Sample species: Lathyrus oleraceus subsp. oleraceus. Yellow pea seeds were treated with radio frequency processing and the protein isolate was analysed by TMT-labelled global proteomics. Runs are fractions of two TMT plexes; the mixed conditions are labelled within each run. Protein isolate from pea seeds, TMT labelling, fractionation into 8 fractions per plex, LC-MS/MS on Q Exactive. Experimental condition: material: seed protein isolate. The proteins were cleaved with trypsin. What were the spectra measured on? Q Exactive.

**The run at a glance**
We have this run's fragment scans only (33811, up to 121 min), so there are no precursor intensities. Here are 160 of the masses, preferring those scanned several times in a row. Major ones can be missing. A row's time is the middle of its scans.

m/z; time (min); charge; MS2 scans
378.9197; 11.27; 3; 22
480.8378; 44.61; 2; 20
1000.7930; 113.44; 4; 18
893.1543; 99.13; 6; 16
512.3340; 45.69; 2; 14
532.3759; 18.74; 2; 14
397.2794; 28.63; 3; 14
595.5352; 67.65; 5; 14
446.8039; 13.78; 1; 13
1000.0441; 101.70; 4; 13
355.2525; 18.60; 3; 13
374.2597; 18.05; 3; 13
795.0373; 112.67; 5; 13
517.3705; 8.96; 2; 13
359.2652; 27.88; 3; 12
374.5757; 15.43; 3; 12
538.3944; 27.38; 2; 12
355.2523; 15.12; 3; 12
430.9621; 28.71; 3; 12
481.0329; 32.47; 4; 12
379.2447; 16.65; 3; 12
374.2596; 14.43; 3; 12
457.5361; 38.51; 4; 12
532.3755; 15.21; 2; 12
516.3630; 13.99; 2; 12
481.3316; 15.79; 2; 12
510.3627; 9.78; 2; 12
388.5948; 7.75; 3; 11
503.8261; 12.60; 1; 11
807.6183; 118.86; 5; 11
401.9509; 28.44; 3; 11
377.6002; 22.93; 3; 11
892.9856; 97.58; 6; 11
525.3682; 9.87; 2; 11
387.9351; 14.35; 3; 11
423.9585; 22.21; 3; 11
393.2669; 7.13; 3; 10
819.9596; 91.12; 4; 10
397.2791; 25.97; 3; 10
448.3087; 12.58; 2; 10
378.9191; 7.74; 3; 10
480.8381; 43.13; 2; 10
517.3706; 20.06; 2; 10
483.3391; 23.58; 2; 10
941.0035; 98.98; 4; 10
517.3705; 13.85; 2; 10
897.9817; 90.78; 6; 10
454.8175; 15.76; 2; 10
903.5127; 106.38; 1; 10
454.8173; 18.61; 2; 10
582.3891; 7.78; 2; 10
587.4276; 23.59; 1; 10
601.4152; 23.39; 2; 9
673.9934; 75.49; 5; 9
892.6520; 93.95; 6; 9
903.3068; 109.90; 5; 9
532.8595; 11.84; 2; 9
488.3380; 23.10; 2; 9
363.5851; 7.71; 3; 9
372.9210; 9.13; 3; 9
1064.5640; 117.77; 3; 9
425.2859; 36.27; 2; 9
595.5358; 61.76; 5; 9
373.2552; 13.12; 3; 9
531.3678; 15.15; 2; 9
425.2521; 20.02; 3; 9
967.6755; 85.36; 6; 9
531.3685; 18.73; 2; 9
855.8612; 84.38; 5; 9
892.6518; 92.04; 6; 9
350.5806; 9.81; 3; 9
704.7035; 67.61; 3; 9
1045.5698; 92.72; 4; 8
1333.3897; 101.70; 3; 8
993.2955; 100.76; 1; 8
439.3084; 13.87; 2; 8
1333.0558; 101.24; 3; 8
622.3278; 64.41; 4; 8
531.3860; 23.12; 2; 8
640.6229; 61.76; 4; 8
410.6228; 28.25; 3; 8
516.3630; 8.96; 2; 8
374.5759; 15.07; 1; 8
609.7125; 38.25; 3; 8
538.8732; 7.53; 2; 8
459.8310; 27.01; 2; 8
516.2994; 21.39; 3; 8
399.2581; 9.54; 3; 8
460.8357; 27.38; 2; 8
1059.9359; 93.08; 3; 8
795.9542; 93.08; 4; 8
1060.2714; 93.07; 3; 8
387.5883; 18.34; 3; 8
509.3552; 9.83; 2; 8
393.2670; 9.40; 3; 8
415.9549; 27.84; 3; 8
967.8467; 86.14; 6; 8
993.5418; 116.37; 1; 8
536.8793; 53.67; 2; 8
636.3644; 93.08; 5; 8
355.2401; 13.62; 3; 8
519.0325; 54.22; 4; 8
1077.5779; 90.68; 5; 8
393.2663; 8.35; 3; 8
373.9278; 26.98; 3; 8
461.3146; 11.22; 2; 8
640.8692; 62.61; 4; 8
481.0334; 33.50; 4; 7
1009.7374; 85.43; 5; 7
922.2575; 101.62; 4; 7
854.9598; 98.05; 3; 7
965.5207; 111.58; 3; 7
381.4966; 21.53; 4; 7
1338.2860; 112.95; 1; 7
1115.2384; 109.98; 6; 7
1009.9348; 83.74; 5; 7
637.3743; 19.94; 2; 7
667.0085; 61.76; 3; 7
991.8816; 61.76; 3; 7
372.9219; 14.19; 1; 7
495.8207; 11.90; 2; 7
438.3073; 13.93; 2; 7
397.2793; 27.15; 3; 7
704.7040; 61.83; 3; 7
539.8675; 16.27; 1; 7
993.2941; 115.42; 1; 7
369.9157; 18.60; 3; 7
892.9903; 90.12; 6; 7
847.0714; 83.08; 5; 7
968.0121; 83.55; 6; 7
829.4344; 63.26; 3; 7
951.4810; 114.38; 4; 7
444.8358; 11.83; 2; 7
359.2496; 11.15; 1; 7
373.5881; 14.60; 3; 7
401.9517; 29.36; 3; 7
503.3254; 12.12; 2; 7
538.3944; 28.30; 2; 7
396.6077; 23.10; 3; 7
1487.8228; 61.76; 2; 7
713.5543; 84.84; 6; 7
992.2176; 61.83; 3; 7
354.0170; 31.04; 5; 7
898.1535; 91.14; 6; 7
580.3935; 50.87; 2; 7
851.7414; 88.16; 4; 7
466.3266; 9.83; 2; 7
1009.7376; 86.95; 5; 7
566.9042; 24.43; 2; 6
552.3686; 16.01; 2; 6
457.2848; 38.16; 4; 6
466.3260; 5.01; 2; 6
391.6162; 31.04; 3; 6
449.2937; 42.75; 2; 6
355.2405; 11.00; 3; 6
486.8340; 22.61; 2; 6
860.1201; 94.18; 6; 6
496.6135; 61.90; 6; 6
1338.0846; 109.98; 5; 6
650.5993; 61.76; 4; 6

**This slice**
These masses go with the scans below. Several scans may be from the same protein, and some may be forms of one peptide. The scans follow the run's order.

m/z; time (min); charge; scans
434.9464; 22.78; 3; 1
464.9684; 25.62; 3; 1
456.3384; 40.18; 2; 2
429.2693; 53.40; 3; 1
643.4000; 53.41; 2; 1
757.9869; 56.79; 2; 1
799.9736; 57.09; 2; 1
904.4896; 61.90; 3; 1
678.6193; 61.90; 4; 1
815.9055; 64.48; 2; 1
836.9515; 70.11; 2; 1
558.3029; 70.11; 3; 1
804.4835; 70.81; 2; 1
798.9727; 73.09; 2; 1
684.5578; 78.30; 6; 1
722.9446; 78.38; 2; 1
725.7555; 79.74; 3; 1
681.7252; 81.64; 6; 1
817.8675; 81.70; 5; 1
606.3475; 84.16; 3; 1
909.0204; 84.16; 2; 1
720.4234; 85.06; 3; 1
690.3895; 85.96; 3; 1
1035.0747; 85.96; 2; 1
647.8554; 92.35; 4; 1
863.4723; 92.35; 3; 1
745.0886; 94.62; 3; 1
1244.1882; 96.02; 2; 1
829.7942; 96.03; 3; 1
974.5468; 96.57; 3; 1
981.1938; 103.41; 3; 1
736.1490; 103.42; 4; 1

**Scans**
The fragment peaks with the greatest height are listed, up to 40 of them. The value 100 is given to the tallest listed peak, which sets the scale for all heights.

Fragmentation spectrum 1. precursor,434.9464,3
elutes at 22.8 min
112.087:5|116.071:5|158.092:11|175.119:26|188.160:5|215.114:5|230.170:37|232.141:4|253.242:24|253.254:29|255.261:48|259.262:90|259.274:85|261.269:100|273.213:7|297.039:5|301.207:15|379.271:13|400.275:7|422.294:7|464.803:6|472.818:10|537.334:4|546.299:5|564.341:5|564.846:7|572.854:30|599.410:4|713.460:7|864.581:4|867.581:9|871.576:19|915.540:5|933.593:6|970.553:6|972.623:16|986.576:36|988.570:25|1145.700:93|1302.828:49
Peak assignments:
ion	m/z
y1	175.12
y2	232.14
y5	546.30
b1	301.21
b2	400.28
b3^2	379.27
b4	871.58
b5	972.62
y1-17	158.09
y2-17	215.11
a1	273.21
precursor	1302.83
Imm-R-17	112.09
tag ion	230.17
Best hit: (tmt)-AVK(tmt)NTVGR [fairly confident]
Source protein: Lectin (LECA, P02867)

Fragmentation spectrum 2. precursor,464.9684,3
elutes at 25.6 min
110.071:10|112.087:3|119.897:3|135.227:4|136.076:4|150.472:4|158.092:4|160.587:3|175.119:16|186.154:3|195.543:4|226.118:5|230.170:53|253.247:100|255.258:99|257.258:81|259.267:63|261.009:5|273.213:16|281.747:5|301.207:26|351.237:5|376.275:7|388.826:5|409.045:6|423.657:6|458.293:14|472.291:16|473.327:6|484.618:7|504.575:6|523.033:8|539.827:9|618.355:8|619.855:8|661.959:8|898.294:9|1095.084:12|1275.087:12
Peak assignments: no ion series assigned
Best hit: none found

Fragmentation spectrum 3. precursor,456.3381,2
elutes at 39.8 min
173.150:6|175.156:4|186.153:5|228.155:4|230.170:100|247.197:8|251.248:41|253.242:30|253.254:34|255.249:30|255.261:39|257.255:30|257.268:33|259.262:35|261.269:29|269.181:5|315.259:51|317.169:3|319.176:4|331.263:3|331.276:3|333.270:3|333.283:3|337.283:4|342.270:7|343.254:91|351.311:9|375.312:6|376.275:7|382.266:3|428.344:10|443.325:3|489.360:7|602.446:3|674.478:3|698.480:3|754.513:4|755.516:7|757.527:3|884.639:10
Peak assignments: no ion series assigned
Best hit: no peptide assigned

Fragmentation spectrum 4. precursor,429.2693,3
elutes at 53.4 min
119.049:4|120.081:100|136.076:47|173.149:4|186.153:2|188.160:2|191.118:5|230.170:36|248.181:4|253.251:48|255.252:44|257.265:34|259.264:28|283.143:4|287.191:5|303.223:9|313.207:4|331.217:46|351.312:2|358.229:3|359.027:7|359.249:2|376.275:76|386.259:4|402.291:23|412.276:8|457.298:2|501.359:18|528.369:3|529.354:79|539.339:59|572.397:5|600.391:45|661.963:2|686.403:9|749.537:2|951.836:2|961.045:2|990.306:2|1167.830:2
Peak assignments:
ion	m/z
y1	376.28
y2	539.34
y3	686.40
b1	331.22
b3	529.35
b4	600.39
y1-17	359.25
b2-18	412.28
a1	303.22
a2	402.29
a3	501.36
a4	572.40
Imm-F	120.08
Imm-Y	136.08
tag ion	230.17
Best hit: (tmt)-TVVAFYK(tmt) [fairly confident]
Source protein: Protein disulfide-isomerase (KIW84_057702, A0A9D4X3V5)

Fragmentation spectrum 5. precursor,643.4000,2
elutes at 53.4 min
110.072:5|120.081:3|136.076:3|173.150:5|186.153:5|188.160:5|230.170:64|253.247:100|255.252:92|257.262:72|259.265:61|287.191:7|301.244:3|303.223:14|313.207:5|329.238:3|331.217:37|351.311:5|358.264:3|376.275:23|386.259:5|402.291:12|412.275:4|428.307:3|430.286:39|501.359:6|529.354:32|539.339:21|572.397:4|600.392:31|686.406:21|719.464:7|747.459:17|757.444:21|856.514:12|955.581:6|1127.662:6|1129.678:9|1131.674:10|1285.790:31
The same neutral mass as scan 4, in a different charge state and at about the same time. Shared peaks include that scan's b1, b3, b4, y1, y2 and y3.
Peak assignments:
ion	m/z
y1	376.28
y2	539.34
y3	686.41
y4	757.44
y5	856.51
y6	955.58
b1	331.22
b2	430.29
b3	529.35
b4	600.39
b5	747.46
y1-18	358.26
b2-18	412.28
a1	303.22
a2	402.29
a3	501.36
a4	572.40
a5	719.46
precursor	1285.79
Imm-F	120.08
Imm-Y	136.08
tag ion	230.17
Best hit: (tmt)-TVVAFYK(tmt) [confident]
Source protein: Protein disulfide-isomerase (KIW84_057702, A0A9D4X3V5)

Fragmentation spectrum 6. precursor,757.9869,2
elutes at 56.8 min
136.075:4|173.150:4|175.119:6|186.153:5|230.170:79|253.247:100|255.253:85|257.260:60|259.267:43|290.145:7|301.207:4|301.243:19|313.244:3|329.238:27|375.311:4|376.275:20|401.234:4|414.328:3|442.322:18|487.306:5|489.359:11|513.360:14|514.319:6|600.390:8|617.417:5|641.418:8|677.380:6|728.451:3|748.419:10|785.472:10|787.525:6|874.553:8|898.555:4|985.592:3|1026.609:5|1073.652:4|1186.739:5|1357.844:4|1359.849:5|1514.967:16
Peak assignments:
ion	m/z
y1	376.28
y2	489.36
y3	617.42
y5	787.53
y6	874.55
y8	1073.65
y9	1186.74
b1	329.24
b2	442.32
b3	513.36
b4	641.42
b5	728.45
b6	785.47
b7	898.56
b8	1026.61
y3-17	600.39
y7-17	985.59
a1	301.24
a2	414.33
precursor	1514.97
tag ion	230.17
Best hit: (tmt)-VLAQSGLQLK(tmt) [confident]
Source protein: phosphoribosylformylglycinamidine cyclo-ligase (KIW84_071247, A0A9D4VI99)

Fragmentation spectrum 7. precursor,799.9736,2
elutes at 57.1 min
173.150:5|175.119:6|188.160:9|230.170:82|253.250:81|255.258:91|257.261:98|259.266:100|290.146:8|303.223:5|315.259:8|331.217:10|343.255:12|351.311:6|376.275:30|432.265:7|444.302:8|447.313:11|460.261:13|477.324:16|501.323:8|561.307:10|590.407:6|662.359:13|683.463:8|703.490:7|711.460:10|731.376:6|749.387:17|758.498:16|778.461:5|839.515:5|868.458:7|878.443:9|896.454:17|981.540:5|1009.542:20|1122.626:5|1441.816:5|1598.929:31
Peak assignments:
ion	m/z
y1	376.28
y2	477.32
y3	590.41
y4	703.49
b1	331.22
b2	460.26
b3	561.31
b4	662.36
b5	749.39
b6	896.45
b7	1009.54
b8	1122.63
b5-18	731.38
b6-18	878.44
a1	303.22
a2	432.27
a6	868.46
a7	981.54
precursor	1598.93
tag ion	230.17
Best hit: (tmt)-TETTSFLITK(tmt) [confident]
Source protein: Lectin (LECA, P02867)

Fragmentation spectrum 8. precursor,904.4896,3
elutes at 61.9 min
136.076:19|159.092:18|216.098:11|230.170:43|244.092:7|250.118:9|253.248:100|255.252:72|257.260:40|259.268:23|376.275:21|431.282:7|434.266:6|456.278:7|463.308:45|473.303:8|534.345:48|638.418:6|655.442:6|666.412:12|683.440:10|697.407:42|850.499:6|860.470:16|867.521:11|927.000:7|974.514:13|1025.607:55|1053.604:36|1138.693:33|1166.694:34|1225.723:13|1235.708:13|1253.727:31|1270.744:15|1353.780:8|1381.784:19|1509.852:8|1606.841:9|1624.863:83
Peak assignments:
ion	m/z
y1	376.28
y2	463.31
y3	534.35
y4	697.41
y5	860.47
y6	974.51
b2	473.30
b4	683.44
b6	867.52
b6^2	434.27
b7	1053.60
b8	1166.69
b9	1253.73
b10	1381.78
b12	1624.86
b2-17	456.28
b4-17	666.41
b6-17	850.50
b9-18	1235.71
b12-18	1606.84
a4	655.44
a7	1025.61
a8	1138.69
a9	1225.72
a10	1353.78
int SQ	216.10
int QD	244.09
Imm-Y	136.08
Imm-W	159.09
tag ion	230.17
Best hit: (tmt)-SRPLPSWLSQQDINYYASK(tmt) [confident]
Source protein: soluble epoxide hydrolase (KIW84_030575, A0A9D4XSR8)

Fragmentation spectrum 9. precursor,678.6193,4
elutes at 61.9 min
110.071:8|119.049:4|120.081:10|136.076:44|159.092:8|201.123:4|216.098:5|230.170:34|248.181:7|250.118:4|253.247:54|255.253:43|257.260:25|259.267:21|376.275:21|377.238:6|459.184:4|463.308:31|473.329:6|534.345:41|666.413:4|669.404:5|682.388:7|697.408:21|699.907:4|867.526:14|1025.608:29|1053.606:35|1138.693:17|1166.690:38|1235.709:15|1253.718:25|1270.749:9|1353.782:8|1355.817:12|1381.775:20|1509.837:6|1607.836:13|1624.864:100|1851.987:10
Same neutral mass as scan 8, at another charge and at about the same time. Recurring here: scan 8's b8, b9, b10, b12, y1, y2, y3 and y4.
Peak assignments:
ion	m/z
y1	376.28
y2	463.31
y3	534.35
y4	697.41
b6	867.53
b7	1053.61
b8	1166.69
b9	1253.72
b10	1381.78
b11	1509.84
b12	1624.86
b14	1851.99
b4-17	666.41
b9-18	1235.71
b10-18^2	682.39
b12-17	1607.84
a7	1025.61
a8	1138.69
a10	1353.78
int LS	201.12
int SQ	216.10
int SQQD	459.18
Imm-Y	136.08
Imm-W	159.09
tag ion	230.17
Best hit: (tmt)-SRPLPSWLSQQDINYYASK(tmt) [confident]
Source protein: soluble epoxide hydrolase (KIW84_030575, A0A9D4XSR8)

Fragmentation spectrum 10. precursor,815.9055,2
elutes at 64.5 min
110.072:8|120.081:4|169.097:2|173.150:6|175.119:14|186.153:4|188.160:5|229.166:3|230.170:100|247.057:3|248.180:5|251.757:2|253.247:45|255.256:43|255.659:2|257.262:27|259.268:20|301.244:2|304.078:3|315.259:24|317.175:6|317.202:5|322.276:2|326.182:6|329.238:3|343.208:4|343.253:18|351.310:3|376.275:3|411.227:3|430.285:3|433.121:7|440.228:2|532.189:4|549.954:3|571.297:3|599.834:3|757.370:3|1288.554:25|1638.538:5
Peak assignments:
ion	m/z
y1	175.12
y3	343.21
y6	571.30
y7	757.37
y12	1288.55
b1	343.25
y3-17	326.18
y4-17	440.23
a1	315.26
int PC[+45.9877]G	304.08
int PC[+45.9877]GE	433.12
int PC[+45.9877]GEV	532.19
tag ion	230.17
Best hit: [+229.1629]-IPC[+45.9877]GEVWGGNPAR [fairly confident]
Source protein: Gamma carbonic anhydrase 1 (KIW84_024584, A0A9D4YGX2)

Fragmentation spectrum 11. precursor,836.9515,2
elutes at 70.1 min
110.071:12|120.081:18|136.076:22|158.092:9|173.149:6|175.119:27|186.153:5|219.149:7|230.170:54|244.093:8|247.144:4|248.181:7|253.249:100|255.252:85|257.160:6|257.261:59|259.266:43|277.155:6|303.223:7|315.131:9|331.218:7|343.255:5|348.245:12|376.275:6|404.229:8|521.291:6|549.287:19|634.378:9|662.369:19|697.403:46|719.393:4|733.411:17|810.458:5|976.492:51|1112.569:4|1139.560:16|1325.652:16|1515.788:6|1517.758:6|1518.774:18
Peak assignments:
ion	m/z
y1	175.12
y5	697.40
b1	331.22
b2	549.29
b3	662.37
b4	733.41
b6	976.49
b7	1139.56
y1-17	158.09
y2-17	257.16
y3-17	404.23
y10-17	1325.65
a1	303.22
a2	521.29
a3	634.38
int AQD	315.13
Imm-F	120.08
Imm-Y	136.08
tag ion	230.17
Best hit: (tmt)-TW(diox)LAQDYLFVR [fairly confident]
Source protein: aminopyrimidine aminohydrolase (KIW84_040875, A0A9D4X6Q6)

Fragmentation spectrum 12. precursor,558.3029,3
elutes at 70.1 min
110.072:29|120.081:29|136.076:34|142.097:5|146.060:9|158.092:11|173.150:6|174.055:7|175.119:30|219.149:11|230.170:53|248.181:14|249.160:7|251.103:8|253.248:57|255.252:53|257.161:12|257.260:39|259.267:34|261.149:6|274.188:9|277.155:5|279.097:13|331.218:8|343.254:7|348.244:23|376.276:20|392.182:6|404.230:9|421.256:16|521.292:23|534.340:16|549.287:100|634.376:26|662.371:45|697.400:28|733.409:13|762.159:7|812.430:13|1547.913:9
The same neutral mass as scan 11, at another charge and at about the same time. Recurring here: scan 11's b1, b2, b3, b4, y1 and y5.
Peak assignments:
ion	m/z
y1	175.12
y2	274.19
y3	421.26
y4	534.34
y5	697.40
y6	812.43
b1	331.22
b2	549.29
b3	662.37
b4	733.41
y1-17	158.09
y2-17	257.16
y3-17	404.23
a2	521.29
a3	634.38
int YL-28	249.16
int DY-28	251.10
int YL	277.16
int DY	279.10
int DYL	392.18
Imm-F	120.08
Imm-Y	136.08
tag ion	230.17
Best hit: (tmt)-TW(diox)LAQDYLFVR [fairly confident]
Source protein: aminopyrimidine aminohydrolase (KIW84_040875, A0A9D4X6Q6)

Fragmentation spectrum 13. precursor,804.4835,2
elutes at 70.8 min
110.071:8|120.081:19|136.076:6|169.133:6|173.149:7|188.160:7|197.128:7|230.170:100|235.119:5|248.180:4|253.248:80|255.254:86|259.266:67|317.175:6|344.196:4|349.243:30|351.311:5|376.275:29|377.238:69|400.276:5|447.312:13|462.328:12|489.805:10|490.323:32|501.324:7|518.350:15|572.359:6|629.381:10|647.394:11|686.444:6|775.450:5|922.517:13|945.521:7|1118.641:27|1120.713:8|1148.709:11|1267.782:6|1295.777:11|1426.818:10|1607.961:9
Peak assignments:
ion	m/z
y1	376.28
y2	447.31
y3	518.35
y4	647.39
y5	775.45
y6	922.52
y8	1118.64
b1	377.24
b2	490.32
b4	686.44
y3-17	501.32
y4-18	629.38
a1	349.24
a2	462.33
precursor	1607.96
int PVF	344.20
Imm-F	120.08
tag ion	230.17
Best hit: (tmt)-FLPVFQEAAK(tmt) [confident]
Source protein: Protein disulfide-isomerase (KIW84_057702, A0A9D4X3V5)

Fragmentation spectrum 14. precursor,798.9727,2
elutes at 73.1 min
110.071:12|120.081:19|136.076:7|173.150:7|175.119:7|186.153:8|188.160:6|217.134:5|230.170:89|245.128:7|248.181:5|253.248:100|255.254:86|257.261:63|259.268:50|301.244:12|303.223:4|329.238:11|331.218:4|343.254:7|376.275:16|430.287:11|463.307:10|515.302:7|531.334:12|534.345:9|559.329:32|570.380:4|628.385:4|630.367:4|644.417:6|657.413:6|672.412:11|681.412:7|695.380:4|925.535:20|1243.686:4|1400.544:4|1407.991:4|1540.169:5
Peak assignments:
ion	m/z
y1	376.28
y2	463.31
y3	534.35
y4	681.41
y6	925.54
b1	329.24
b2	430.29
b3	559.33
b4	672.41
a1	301.24
a3	531.33
a4	644.42
Imm-F	120.08
tag ion	230.17
Best hit: (tmt)-VTELPFFASK(tmt) [confident]
Source protein: a variant or close relative of Malate dehydrogenase (KIW84_072697, A0A9D4VM74)

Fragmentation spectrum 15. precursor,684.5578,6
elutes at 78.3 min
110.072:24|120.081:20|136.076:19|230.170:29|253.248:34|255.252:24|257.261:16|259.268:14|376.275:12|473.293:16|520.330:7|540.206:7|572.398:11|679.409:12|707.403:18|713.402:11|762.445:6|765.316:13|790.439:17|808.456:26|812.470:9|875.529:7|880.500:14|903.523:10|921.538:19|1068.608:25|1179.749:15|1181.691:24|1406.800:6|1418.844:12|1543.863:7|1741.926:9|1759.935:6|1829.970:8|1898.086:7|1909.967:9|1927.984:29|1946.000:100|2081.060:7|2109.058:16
Peak assignments:
ion	m/z
y1	376.28
y3	572.40
y6	1179.75
b8	1418.84
b13-64	1898.09
Imm-H	110.07
Imm-F	120.08
Imm-Y	136.08
tag ion	230.17
Best hit: (tmt)-TFNQVEIK(tmt)PEM(ox)IGHYLAEFSISYK(tmt)PVK(tmt) at M+1 [tentative]; else (tmt)-TFNQVEIK(tmt)PEMIGH(ox)YLAEFSISYK(tmt)PVK(tmt) at M+1 [doubtful]; else (tmt)-TFNQVEIK(tmt)P(ox)EMIGHYLAEFSISYK(tmt)PVK(tmt) at M+1 [doubtful]
Source protein: 40S ribosomal protein S15-4 (KIW84_061584, A0A9D4W5F4), if the peptide is right

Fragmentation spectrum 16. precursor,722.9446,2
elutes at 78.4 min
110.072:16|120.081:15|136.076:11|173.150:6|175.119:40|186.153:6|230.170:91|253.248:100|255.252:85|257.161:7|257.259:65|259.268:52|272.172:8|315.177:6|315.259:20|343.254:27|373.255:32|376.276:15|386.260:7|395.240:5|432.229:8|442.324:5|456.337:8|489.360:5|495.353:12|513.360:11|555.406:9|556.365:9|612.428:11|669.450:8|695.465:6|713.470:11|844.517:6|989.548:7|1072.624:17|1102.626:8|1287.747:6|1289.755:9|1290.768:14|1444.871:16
Peak assignments:
ion	m/z
y1	175.12
y3	373.26
y9	989.55
y10	1102.63
b1	343.25
b2	456.34
b3	513.36
b4	612.43
b5	713.47
b6	844.52
b8	1072.62
y2-17	257.16
b3-18	495.35
b5-18	695.47
a1	315.26
precursor	1444.87
tag ion	230.17
Best hit: (tmt)-LLGVTMLDVVR [confident]
Source protein: a variant or close relative of Malate dehydrogenase (KIW84_072697, A0A9D4VM74)

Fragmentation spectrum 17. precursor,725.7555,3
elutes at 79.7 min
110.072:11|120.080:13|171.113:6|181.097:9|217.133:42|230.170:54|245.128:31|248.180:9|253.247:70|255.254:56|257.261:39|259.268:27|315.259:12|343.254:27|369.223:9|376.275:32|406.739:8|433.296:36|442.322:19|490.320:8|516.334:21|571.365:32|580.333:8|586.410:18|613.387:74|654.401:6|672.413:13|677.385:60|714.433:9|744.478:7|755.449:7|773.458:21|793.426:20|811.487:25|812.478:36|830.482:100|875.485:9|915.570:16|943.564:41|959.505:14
Peak assignments:
ion	m/z
y1	376.28
y2	433.30
y3	580.33
y4	677.39
y6	875.49
b1	343.25
b2	442.32
b3	571.37
b4	672.41
b5	773.46
b6	830.48
b7	943.56
y3-64	516.33
y4-64	613.39
y5-64	714.43
y6-64	811.49
b4-18	654.40
b5-18	755.45
b6-18	812.48
a1	315.26
a7	915.57
int GI	171.11
int PF-28	217.13
int PF	245.13
Imm-F	120.08
tag ion	230.17
Best hit: (tmt)-LVETTGIPFLPTPM(ox)GK(tmt) [confident]
Source protein: 2-hydroxyacyl-CoA lyase (KIW84_011343, A0A9D5BAV7)

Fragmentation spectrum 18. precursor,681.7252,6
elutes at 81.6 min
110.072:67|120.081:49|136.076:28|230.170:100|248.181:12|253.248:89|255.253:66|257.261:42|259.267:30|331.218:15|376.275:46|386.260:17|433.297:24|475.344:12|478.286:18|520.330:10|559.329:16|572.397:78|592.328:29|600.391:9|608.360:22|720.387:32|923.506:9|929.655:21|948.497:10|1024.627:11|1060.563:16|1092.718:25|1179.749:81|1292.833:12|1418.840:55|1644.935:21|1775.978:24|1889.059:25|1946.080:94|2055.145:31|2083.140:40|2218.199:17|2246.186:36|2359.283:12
Peak assignments:
ion	m/z
y1	376.28
y2	475.34
y3	572.40
y4	929.66
y5	1092.72
y6	1179.75
y7	1292.83
b1	331.22
b2	478.29
b3	592.33
b4	720.39
b6	948.50
b8	1418.84
b10	1644.94
b11	1775.98
b12	1889.06
b13	1946.08
b14	2083.14
b15	2246.19
b16	2359.28
a14	2055.15
a15	2218.20
int EIK(tmt)	600.39
int SYK(tmt)	608.36
Imm-H	110.07
Imm-F	120.08
Imm-Y	136.08
tag ion	230.17
Best hit: (tmt)-TFNQVEIK(tmt)PEMIGHYLAEFSISYK(tmt)PVK(tmt) [confident]
Source protein: 40S ribosomal protein S15-4 (KIW84_061584, A0A9D4W5F4)

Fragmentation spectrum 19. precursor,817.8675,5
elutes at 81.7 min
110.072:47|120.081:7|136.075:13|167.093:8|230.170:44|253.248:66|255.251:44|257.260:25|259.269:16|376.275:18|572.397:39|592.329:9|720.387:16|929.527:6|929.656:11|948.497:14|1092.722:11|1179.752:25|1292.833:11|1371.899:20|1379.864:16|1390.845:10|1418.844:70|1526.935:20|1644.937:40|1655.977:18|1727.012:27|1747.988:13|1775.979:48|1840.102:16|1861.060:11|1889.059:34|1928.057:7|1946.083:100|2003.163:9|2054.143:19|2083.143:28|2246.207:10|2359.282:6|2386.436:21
The same neutral mass as scan 18, at another charge and at about the same time. Shared peaks include scan 18's b15, b16, y1, y3, y4, y5, y6 and y7.
Peak assignments:
ion	m/z
y1	376.28
y3	572.40
y4	929.66
y5	1092.72
y6	1179.75
y7	1292.83
y8	1379.86
y9	1526.94
y10	1655.98
y11	1727.01
y12	1840.10
y13	2003.16
b3	592.33
b4	720.39
b6	948.50
b8	1418.84
b10	1644.94
b11	1775.98
b12	1889.06
b13	1946.08
b14	2083.14
b15	2246.21
b16	2359.28
b13-18	1928.06
a8	1390.85
a11	1747.99
a12	1861.06
Imm-H	110.07
Imm-F	120.08
Imm-Y	136.08
tag ion	230.17
Best hit: (tmt)-TFNQVEIK(tmt)PEMIGHYLAEFSISYK(tmt)PVK(tmt) [confident]
Source protein: 40S ribosomal protein S15-4 (KIW84_061584, A0A9D4W5F4)

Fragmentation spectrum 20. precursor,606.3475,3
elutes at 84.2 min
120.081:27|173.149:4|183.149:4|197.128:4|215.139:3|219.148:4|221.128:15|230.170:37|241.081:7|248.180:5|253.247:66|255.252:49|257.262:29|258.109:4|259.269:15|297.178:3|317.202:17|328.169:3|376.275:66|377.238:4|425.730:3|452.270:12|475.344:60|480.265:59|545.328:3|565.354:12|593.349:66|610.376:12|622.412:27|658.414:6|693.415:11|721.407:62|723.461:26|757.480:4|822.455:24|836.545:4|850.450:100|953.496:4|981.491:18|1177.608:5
Peak assignments:
ion	m/z
y1	376.28
y2	475.34
y3	622.41
y4	723.46
y5	836.55
b1	317.20
b2	480.27
b3	593.35
b4	721.41
b5	850.45
b6	981.49
b8-18	1177.61
a2	452.27
a3	565.35
a4	693.42
a5	822.46
a6	953.50
int LT-18	197.13
int LT	215.14
int QE	258.11
Imm-F	120.08
tag ion	230.17
Best hit: (tmt)-SYLQEMLTFVK(tmt) [confident]
Source protein: Cytochrome b-c1 complex subunit 7 (KIW84_060807, A0A9D4W0N2)

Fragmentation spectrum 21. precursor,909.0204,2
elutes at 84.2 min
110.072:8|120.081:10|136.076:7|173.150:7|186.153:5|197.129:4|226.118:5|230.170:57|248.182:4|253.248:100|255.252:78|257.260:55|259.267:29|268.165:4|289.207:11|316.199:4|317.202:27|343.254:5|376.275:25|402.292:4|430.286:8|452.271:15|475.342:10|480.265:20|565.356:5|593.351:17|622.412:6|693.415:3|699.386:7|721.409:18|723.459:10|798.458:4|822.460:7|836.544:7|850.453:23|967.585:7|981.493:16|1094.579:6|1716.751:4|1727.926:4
Same neutral mass as scan 20, in a different charge state and at about the same time. Shared peaks include scan 20's b4, b5, b6, y1, y2, y3, y4 and y5.
Peak assignments:
ion	m/z
y1	376.28
y2	475.34
y3	622.41
y4	723.46
y5	836.54
y6	967.59
b1	317.20
b2	480.27
b3	593.35
b4	721.41
b5	850.45
b6	981.49
b7	1094.58
a1	289.21
a2	452.27
a3	565.36
a4	693.42
a5	822.46
Imm-F	120.08
Imm-Y	136.08
tag ion	230.17
Best hit: (tmt)-SYLQEMLTFVK(tmt) [confident]
Source protein: Cytochrome b-c1 complex subunit 7 (KIW84_060807, A0A9D4W0N2)

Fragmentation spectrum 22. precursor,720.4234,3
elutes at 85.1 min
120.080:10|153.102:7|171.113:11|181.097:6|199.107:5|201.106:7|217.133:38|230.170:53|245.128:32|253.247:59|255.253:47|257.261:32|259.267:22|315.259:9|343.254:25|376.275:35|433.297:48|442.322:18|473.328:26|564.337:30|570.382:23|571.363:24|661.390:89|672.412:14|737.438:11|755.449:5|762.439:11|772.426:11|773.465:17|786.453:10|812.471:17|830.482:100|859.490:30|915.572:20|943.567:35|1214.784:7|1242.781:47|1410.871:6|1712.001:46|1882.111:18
Against scan 17, the neutral mass is about 16.00 Da lighter. Shared peaks include that scan's b2, b3, b4, b5, b6, b7, y1 and y2. Shifted by that mass: scan 17's y3 to 564.34, y4 to 661.39, y6 to 859.49.
Peak assignments:
ion	m/z
y1	376.28
y2	433.30
y3	564.34
y4	661.39
y5	762.44
y6	859.49
b1	343.25
b2	442.32
b3	571.36
b4	672.41
b5	773.47
b6	830.48
b7	943.57
b5-18	755.45
b6-18	812.47
a1	315.26
a7	915.57
int GI	171.11
int PT-18	181.10
int PT	199.11
int PF-28	217.13
int PF	245.13
Imm-F	120.08
tag ion	230.17
Best hit: (tmt)-LVETTGIPFLPTPMGK(tmt) [confident]
Source protein: 2-hydroxyacyl-CoA lyase (KIW84_011343, A0A9D5BAV7)
Likely also present: (tmt)-LSVNELK(tmt)PAVSDIGAALGLPPK(tmt), 4+, precursor 719.94. Ions: y2 473.33, y3 570.38, b7 1242.78, b9 1410.87, b12 1712.00, b14 1882.11

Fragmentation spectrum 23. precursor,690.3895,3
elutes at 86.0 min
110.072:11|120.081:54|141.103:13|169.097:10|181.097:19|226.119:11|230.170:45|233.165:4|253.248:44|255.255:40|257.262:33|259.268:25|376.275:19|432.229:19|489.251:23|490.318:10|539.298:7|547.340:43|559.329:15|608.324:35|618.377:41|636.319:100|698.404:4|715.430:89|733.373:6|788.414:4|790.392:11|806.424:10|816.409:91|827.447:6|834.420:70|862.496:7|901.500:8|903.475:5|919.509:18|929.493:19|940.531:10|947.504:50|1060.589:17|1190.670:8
Peak assignments:
ion	m/z
y1	376.28
y2	490.32
y3	547.34
y4	618.38
y5	715.43
y6	862.50
b2	432.23
b3	489.25
b4	636.32
b5	733.37
b6	834.42
b7	947.50
b8	1060.59
y5-17	698.40
b6-18	816.41
b7-18	929.49
a4	608.32
a6	806.42
a7	919.51
int PA-28	141.10
int PA	169.10
int PAG	226.12
Imm-F	120.08
tag ion	230.17
Best hit: (tmt)-SDGFPTLLFFPAGNK(tmt) [confident]
Source protein: Protein disulfide-isomerase (KIW84_057702, A0A9D4X3V5)

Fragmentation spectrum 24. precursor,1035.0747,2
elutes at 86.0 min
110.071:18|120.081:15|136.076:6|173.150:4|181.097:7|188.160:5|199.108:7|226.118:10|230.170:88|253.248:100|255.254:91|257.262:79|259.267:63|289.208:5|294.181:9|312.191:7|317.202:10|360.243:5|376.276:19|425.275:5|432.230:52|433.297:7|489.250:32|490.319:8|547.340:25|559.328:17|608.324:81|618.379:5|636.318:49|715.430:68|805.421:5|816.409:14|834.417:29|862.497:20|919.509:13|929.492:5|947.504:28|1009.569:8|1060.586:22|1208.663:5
The same neutral mass as scan 23, in a different charge state and at about the same time. Shared peaks include that scan's b7, b8, y1, y2, y3, y4, y5 and y6.
Peak assignments:
ion	m/z
y1	376.28
y2	490.32
y3	547.34
y4	618.38
y5	715.43
y6	862.50
y7	1009.57
b1	317.20
b2	432.23
b3	489.25
b4	636.32
b6	834.42
b7	947.50
b8	1060.59
b6-18	816.41
b7-18	929.49
a1	289.21
a4	608.32
a7	919.51
int PAG	226.12
int PTL-18	294.18
int PTL	312.19
int PTLL	425.28
Imm-F	120.08
tag ion	230.17
Best hit: (tmt)-SDGFPTLLFFPAGNK(tmt) [confident]
Source protein: Protein disulfide-isomerase (KIW84_057702, A0A9D4X3V5)

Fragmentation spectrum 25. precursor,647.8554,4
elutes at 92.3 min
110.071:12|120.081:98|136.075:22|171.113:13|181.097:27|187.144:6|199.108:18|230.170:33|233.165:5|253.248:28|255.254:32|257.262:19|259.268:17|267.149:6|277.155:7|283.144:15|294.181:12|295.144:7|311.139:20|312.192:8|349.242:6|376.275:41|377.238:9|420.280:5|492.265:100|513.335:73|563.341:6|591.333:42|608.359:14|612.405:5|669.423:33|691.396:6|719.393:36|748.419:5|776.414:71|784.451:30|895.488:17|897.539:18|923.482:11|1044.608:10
Peak assignments:
ion	m/z
y1	376.28
y2	513.34
y3	612.41
y4	669.42
y5	784.45
y6	897.54
y7	1044.61
b1	377.24
b2	492.27
b3	591.33
b4	719.39
b5	776.41
b6	923.48
a1	349.24
a3	563.34
a4	691.40
a5	748.42
a6	895.49
int PT-28	171.11
int PT-18	181.10
int PT	199.11
int FF-28	267.15
int IY	277.16
int YF-28	283.14
int PTI-18	294.18
int FF	295.14
int YF	311.14
int PTI	312.19
Imm-H	110.07
Imm-F	120.08
Imm-Y	136.08
tag ion	230.17
Best hit: (tmt)-FDVQGFPTIYFFIDGVHK(tmt) [confident]
Source protein: Protein disulfide-isomerase (KIW84_057702, A0A9D4X3V5)

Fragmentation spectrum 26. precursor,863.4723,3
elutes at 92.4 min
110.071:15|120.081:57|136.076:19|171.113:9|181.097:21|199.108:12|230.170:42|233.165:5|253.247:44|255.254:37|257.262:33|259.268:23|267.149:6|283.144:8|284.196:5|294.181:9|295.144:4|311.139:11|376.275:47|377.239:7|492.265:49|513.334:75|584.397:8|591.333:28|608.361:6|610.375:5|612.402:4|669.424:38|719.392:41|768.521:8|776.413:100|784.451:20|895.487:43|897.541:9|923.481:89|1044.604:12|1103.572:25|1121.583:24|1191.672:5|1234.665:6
Same neutral mass as scan 25, in a different charge state and at about the same time. The peaks in common include scan 25's b6, y1, y2, y3, y4, y5, y6 and y7.
Peak assignments:
ion	m/z
y1	376.28
y2	513.33
y3	612.40
y4	669.42
y5	784.45
y6	897.54
y7	1044.60
y8	1191.67
b1	377.24
b2	492.27
b3	591.33
b4	719.39
b5	776.41
b6	923.48
b8	1121.58
b9	1234.67
b8-18	1103.57
a6	895.49
int PT-28	171.11
int PT-18	181.10
int PT	199.11
int FF-28	267.15
int YF-28	283.14
int FF	295.14
int YF	311.14
Imm-H	110.07
Imm-F	120.08
Imm-Y	136.08
tag ion	230.17
Best hit: (tmt)-FDVQGFPTIYFFIDGVHK(tmt) [confident]
Source protein: Protein disulfide-isomerase (KIW84_057702, A0A9D4X3V5)

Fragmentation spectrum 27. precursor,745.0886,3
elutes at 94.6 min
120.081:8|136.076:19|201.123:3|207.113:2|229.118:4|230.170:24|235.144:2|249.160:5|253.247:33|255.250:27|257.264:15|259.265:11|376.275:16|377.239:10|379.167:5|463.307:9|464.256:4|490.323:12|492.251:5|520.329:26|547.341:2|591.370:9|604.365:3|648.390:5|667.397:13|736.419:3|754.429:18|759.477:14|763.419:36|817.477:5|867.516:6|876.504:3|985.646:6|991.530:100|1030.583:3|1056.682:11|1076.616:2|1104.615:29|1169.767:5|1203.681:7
Peak assignments:
ion	m/z
y1	376.28
y2	463.31
y3	520.33
y4	667.40
y5	754.43
y6	867.52
y7	1030.58
b1	377.24
b2	490.32
b3	591.37
b4	648.39
b5	763.42
b6	876.50
b7	991.53
b8	1104.62
b9	1203.68
y5-18	736.42
a8	1076.62
int LS	201.12
int DL	229.12
Imm-F	120.08
Imm-Y	136.08
tag ion	230.17
Best hit: (tmt)-FITGDLDLVYLSFGSK(tmt) [confident]
Source protein: soluble epoxide hydrolase (KIW84_030575, A0A9D4XSR8)

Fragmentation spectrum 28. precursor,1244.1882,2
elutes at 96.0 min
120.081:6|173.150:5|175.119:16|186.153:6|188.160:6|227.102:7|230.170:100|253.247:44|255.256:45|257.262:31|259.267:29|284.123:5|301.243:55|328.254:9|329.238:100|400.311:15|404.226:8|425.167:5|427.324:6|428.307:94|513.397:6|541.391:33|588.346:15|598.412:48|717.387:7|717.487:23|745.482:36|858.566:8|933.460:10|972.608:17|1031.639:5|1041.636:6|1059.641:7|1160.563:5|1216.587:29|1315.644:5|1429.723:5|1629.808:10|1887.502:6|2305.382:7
Peak assignments:
ion	m/z
y1	175.12
y4	404.23
y6	588.35
y7	717.39
y9	933.46
y12	1216.59
y13	1315.64
y16	1629.81
b1	329.24
b2	428.31
b3	541.39
b4	598.41
b5	745.48
b6	858.57
b7	972.61
b8	1059.64
b8-18	1041.64
a1	301.24
a2	400.31
a3	513.40
a5	717.49
a8	1031.64
int PE	227.10
int GPE	284.12
Imm-F	120.08
tag ion	230.17
Best hit: (tmt)-VVLGFLNSLVGPESEELAAASR [confident]
Source protein: Protein disulfide-isomerase (KIW84_057702, A0A9D4X3V5)

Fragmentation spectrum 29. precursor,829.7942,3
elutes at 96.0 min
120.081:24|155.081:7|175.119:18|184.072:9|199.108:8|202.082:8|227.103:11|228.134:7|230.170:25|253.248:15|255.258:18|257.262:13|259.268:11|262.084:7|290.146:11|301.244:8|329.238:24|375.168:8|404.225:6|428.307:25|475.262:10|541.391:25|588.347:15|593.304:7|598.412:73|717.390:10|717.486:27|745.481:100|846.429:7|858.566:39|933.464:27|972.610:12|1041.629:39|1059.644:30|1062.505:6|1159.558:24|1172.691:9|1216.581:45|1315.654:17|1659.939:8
Same neutral mass as scan 28, at another charge and at about the same time. Shared peaks include that scan's b8, y1, y4, y6, y7, y9, y12 and y13.
Peak assignments:
ion	m/z
y1	175.12
y4	404.23
y5	475.26
y6	588.35
y7	717.39
y8	846.43
y9	933.46
y10	1062.51
y11	1159.56
y12	1216.58
y13	1315.65
b1	329.24
b2	428.31
b3	541.39
b4	598.41
b5	745.48
b6	858.57
b7	972.61
b8	1059.64
b8-18	1041.63
a1	301.24
a5	717.49
int GP	155.08
int NS-18	184.07
int PE-28	199.11
int NS	202.08
int PE	227.10
int LN	228.13
Imm-F	120.08
tag ion	230.17
Best hit: (tmt)-VVLGFLNSLVGPESEELAAASR [confident]
Source protein: Protein disulfide-isomerase (KIW84_057702, A0A9D4X3V5)

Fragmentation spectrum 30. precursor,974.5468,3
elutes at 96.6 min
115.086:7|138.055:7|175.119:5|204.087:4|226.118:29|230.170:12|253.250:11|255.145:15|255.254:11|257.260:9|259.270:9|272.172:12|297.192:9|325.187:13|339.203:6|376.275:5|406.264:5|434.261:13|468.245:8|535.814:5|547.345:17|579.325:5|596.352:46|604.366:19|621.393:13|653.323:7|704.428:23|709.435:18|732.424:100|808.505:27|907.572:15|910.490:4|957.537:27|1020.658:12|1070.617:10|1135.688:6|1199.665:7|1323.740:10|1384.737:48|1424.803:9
Peak assignments:
ion	m/z
y1	175.12
y2	272.17
y6	596.35
y7	709.44
y8	808.51
y9	907.57
y10	1020.66
y11	1135.69
y13	1323.74
y14	1424.80
b2	434.26
b3	547.35
b4	604.37
b5	732.42
b7	957.54
b8	1070.62
b9	1199.67
b11	1384.74
y2-17	255.15
y6-17	579.33
a2	406.26
a5	704.43
int QP	226.12
int PAGV	325.19
int PQL	339.20
int PQLE	468.25
int PQLENA	653.32
tag ion	230.17
Best hit: (tmt)-GFLGQPQLENALTGMDLVVIPAGVPR [confident]
Source protein: Malate dehydrogenase (KIW84_072697, A0A9D4VM74)

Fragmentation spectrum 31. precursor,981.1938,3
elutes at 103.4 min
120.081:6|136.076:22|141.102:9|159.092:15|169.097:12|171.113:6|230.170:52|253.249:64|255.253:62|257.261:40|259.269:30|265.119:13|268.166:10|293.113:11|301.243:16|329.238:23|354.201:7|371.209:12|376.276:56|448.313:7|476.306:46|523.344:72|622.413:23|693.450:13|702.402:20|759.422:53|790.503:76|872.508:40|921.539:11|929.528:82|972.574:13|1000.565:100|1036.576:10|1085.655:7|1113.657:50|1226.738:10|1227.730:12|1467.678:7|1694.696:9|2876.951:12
Peak assignments:
ion	m/z
y1	376.28
y2	523.34
y3	622.41
y4	693.45
y5	790.50
y6	921.54
y7	1036.58
b1	329.24
b2	476.31
b4	702.40
b5	759.42
b6	872.51
b7	929.53
b8	1000.57
b9	1113.66
b10	1226.74
a1	301.24
a2	448.31
a8	972.57
a9	1085.66
int PA-28	141.10
int PA	169.10
int GL	171.11
int YE-28	265.12
int PAV	268.17
int YE	293.11
Imm-F	120.08
Imm-Y	136.08
Imm-W	159.09
tag ion	230.17
Best hit: (tmt)-VFPEGLGALIYENSWDMPAVFK(tmt) [confident]
Source protein: phosphoribosylformylglycinamidine cyclo-ligase (KIW84_071247, A0A9D4VI99)

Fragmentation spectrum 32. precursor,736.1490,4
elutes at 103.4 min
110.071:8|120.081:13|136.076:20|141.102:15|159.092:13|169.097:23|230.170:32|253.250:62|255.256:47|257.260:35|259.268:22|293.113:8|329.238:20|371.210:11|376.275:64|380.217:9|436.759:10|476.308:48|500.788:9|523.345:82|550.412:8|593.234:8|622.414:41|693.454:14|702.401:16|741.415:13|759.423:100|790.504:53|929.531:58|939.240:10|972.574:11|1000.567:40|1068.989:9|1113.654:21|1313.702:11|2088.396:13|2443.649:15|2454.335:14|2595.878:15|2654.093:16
The same neutral mass as scan 31, in a different charge state and at about the same time. Shared peaks include that scan's b7, b8, b9, y1, y2, y3, y4 and y5.
Peak assignments:
ion	m/z
y1	376.28
y2	523.35
y3	622.41
y4	693.45
y5	790.50
b1	329.24
b2	476.31
b4	702.40
b5	759.42
b7	929.53
b8	1000.57
b9	1113.65
b5-18	741.42
a8	972.57
int PA-28	141.10
int PA	169.10
int YE	293.11
Imm-F	120.08
Imm-Y	136.08
Imm-W	159.09
tag ion	230.17
Best hit: (tmt)-VFPEGLGALIYENSWDMPAVFK(tmt) [confident]
Source protein: phosphoribosylformylglycinamidine cyclo-ligase (KIW84_071247, A0A9D4VI99)

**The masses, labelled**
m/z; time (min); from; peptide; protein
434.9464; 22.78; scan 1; (tmt)-AVK(tmt)NTVGR; LECA
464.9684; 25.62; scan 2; not assigned; -
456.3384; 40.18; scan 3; not assigned; -
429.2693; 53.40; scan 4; (tmt)-TVVAFYK(tmt); Protein disulfide-isomerase (A0A9D4X3V5)
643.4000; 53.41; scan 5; (tmt)-TVVAFYK(tmt); Protein disulfide-isomerase (A0A9D4X3V5)
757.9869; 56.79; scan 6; (tmt)-VLAQSGLQLK(tmt); phosphoribosylformylglycinamidine cyclo-ligase (A0A9D4VI99)
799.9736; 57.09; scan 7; (tmt)-TETTSFLITK(tmt); LECA
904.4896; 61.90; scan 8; (tmt)-SRPLPSWLSQQDINYYASK(tmt); soluble epoxide hydrolase (A0A9D4XSR8)
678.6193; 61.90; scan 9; (tmt)-SRPLPSWLSQQDINYYASK(tmt); soluble epoxide hydrolase (A0A9D4XSR8)
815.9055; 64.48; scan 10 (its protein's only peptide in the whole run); [+229.1629]-IPC[+45.9877]GEVWGGNPAR; Gamma carbonic anhydrase 1 (A0A9D4YGX2) (rests on one peptide)
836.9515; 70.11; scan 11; (tmt)-TW(diox)LAQDYLFVR; aminopyrimidine aminohydrolase (A0A9D4X6Q6)
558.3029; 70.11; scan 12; (tmt)-TW(diox)LAQDYLFVR; aminopyrimidine aminohydrolase (A0A9D4X6Q6)
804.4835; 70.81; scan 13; (tmt)-FLPVFQEAAK(tmt); Protein disulfide-isomerase (A0A9D4X3V5)
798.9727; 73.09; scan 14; (tmt)-VTELPFFASK(tmt); a variant or close relative of Malate dehydrogenase (A0A9D4VM74)
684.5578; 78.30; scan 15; (tmt)-TFNQVEIK(tmt)PEM(ox)IGHYLAEFSISYK(tmt)PVK(tmt) at M+1 (only a guess); 40S ribosomal protein S15-4 (A0A9D4W5F4), if the peptide is right
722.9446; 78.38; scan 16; (tmt)-LLGVTMLDVVR; a variant or close relative of Malate dehydrogenase (A0A9D4VM74)
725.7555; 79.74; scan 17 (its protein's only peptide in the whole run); (tmt)-LVETTGIPFLPTPM(ox)GK(tmt); 2-hydroxyacyl-CoA lyase (A0A9D5BAV7) (rests on one peptide)
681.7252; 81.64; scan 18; (tmt)-TFNQVEIK(tmt)PEMIGHYLAEFSISYK(tmt)PVK(tmt); 40S ribosomal protein S15-4 (A0A9D4W5F4)
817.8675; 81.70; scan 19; (tmt)-TFNQVEIK(tmt)PEMIGHYLAEFSISYK(tmt)PVK(tmt); 40S ribosomal protein S15-4 (A0A9D4W5F4)
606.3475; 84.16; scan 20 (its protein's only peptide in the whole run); (tmt)-SYLQEMLTFVK(tmt); Cytochrome b-c1 complex subunit 7 (A0A9D4W0N2) (rests on one peptide)
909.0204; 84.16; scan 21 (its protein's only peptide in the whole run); (tmt)-SYLQEMLTFVK(tmt); Cytochrome b-c1 complex subunit 7 (A0A9D4W0N2) (rests on one peptide)
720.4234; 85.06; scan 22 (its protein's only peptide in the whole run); (tmt)-LVETTGIPFLPTPMGK(tmt); 2-hydroxyacyl-CoA lyase (A0A9D5BAV7) (rests on one peptide)
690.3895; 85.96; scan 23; (tmt)-SDGFPTLLFFPAGNK(tmt); Protein disulfide-isomerase (A0A9D4X3V5)
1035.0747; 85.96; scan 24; (tmt)-SDGFPTLLFFPAGNK(tmt); Protein disulfide-isomerase (A0A9D4X3V5)
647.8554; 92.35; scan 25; (tmt)-FDVQGFPTIYFFIDGVHK(tmt); Protein disulfide-isomerase (A0A9D4X3V5)
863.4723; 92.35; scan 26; (tmt)-FDVQGFPTIYFFIDGVHK(tmt); Protein disulfide-isomerase (A0A9D4X3V5)
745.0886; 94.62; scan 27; (tmt)-FITGDLDLVYLSFGSK(tmt); soluble epoxide hydrolase (A0A9D4XSR8)
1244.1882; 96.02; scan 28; (tmt)-VVLGFLNSLVGPESEELAAASR; Protein disulfide-isomerase (A0A9D4X3V5)
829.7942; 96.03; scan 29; (tmt)-VVLGFLNSLVGPESEELAAASR; Protein disulfide-isomerase (A0A9D4X3V5)
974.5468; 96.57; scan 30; (tmt)-GFLGQPQLENALTGMDLVVIPAGVPR; Malate dehydrogenase (A0A9D4VM74)
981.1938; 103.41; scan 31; (tmt)-VFPEGLGALIYENSWDMPAVFK(tmt); phosphoribosylformylglycinamidine cyclo-ligase (A0A9D4VI99)
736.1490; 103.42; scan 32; (tmt)-VFPEGLGALIYENSWDMPAVFK(tmt); phosphoribosylformylglycinamidine cyclo-ligase (A0A9D4VI99)

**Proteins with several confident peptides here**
- Scans 1 and 7: 2 peptides of Lectin (LECA, P02867). These scans cover residues 31-40 and 66-73 of its 275 residues.
- Scans 4, 5, 13, 23, 24, 25, 26, 28 and 29: 5 peptides of Protein disulfide-isomerase (KIW84_057702, A0A9D4X3V5). These scans cover residues 147-164, 206-227, 323-332, 487-501 and 513-519 of its 568 residues.
- Scans 6, 31 and 32: 2 peptides of phosphoribosylformylglycinamidine cyclo-ligase (KIW84_071247, A0A9D4VI99). These scans cover residues 250-259 and 311-332 of its 392 residues.
- Scans 8, 9 and 27: 2 peptides of soluble epoxide hydrolase (KIW84_030575, A0A9D4XSR8). These scans cover residues 201-219 and 256-271 of its 318 residues.
- Scans 14, 16 and 30: 3 peptides of Malate dehydrogenase (KIW84_072697, A0A9D4VM74) or of its close relatives.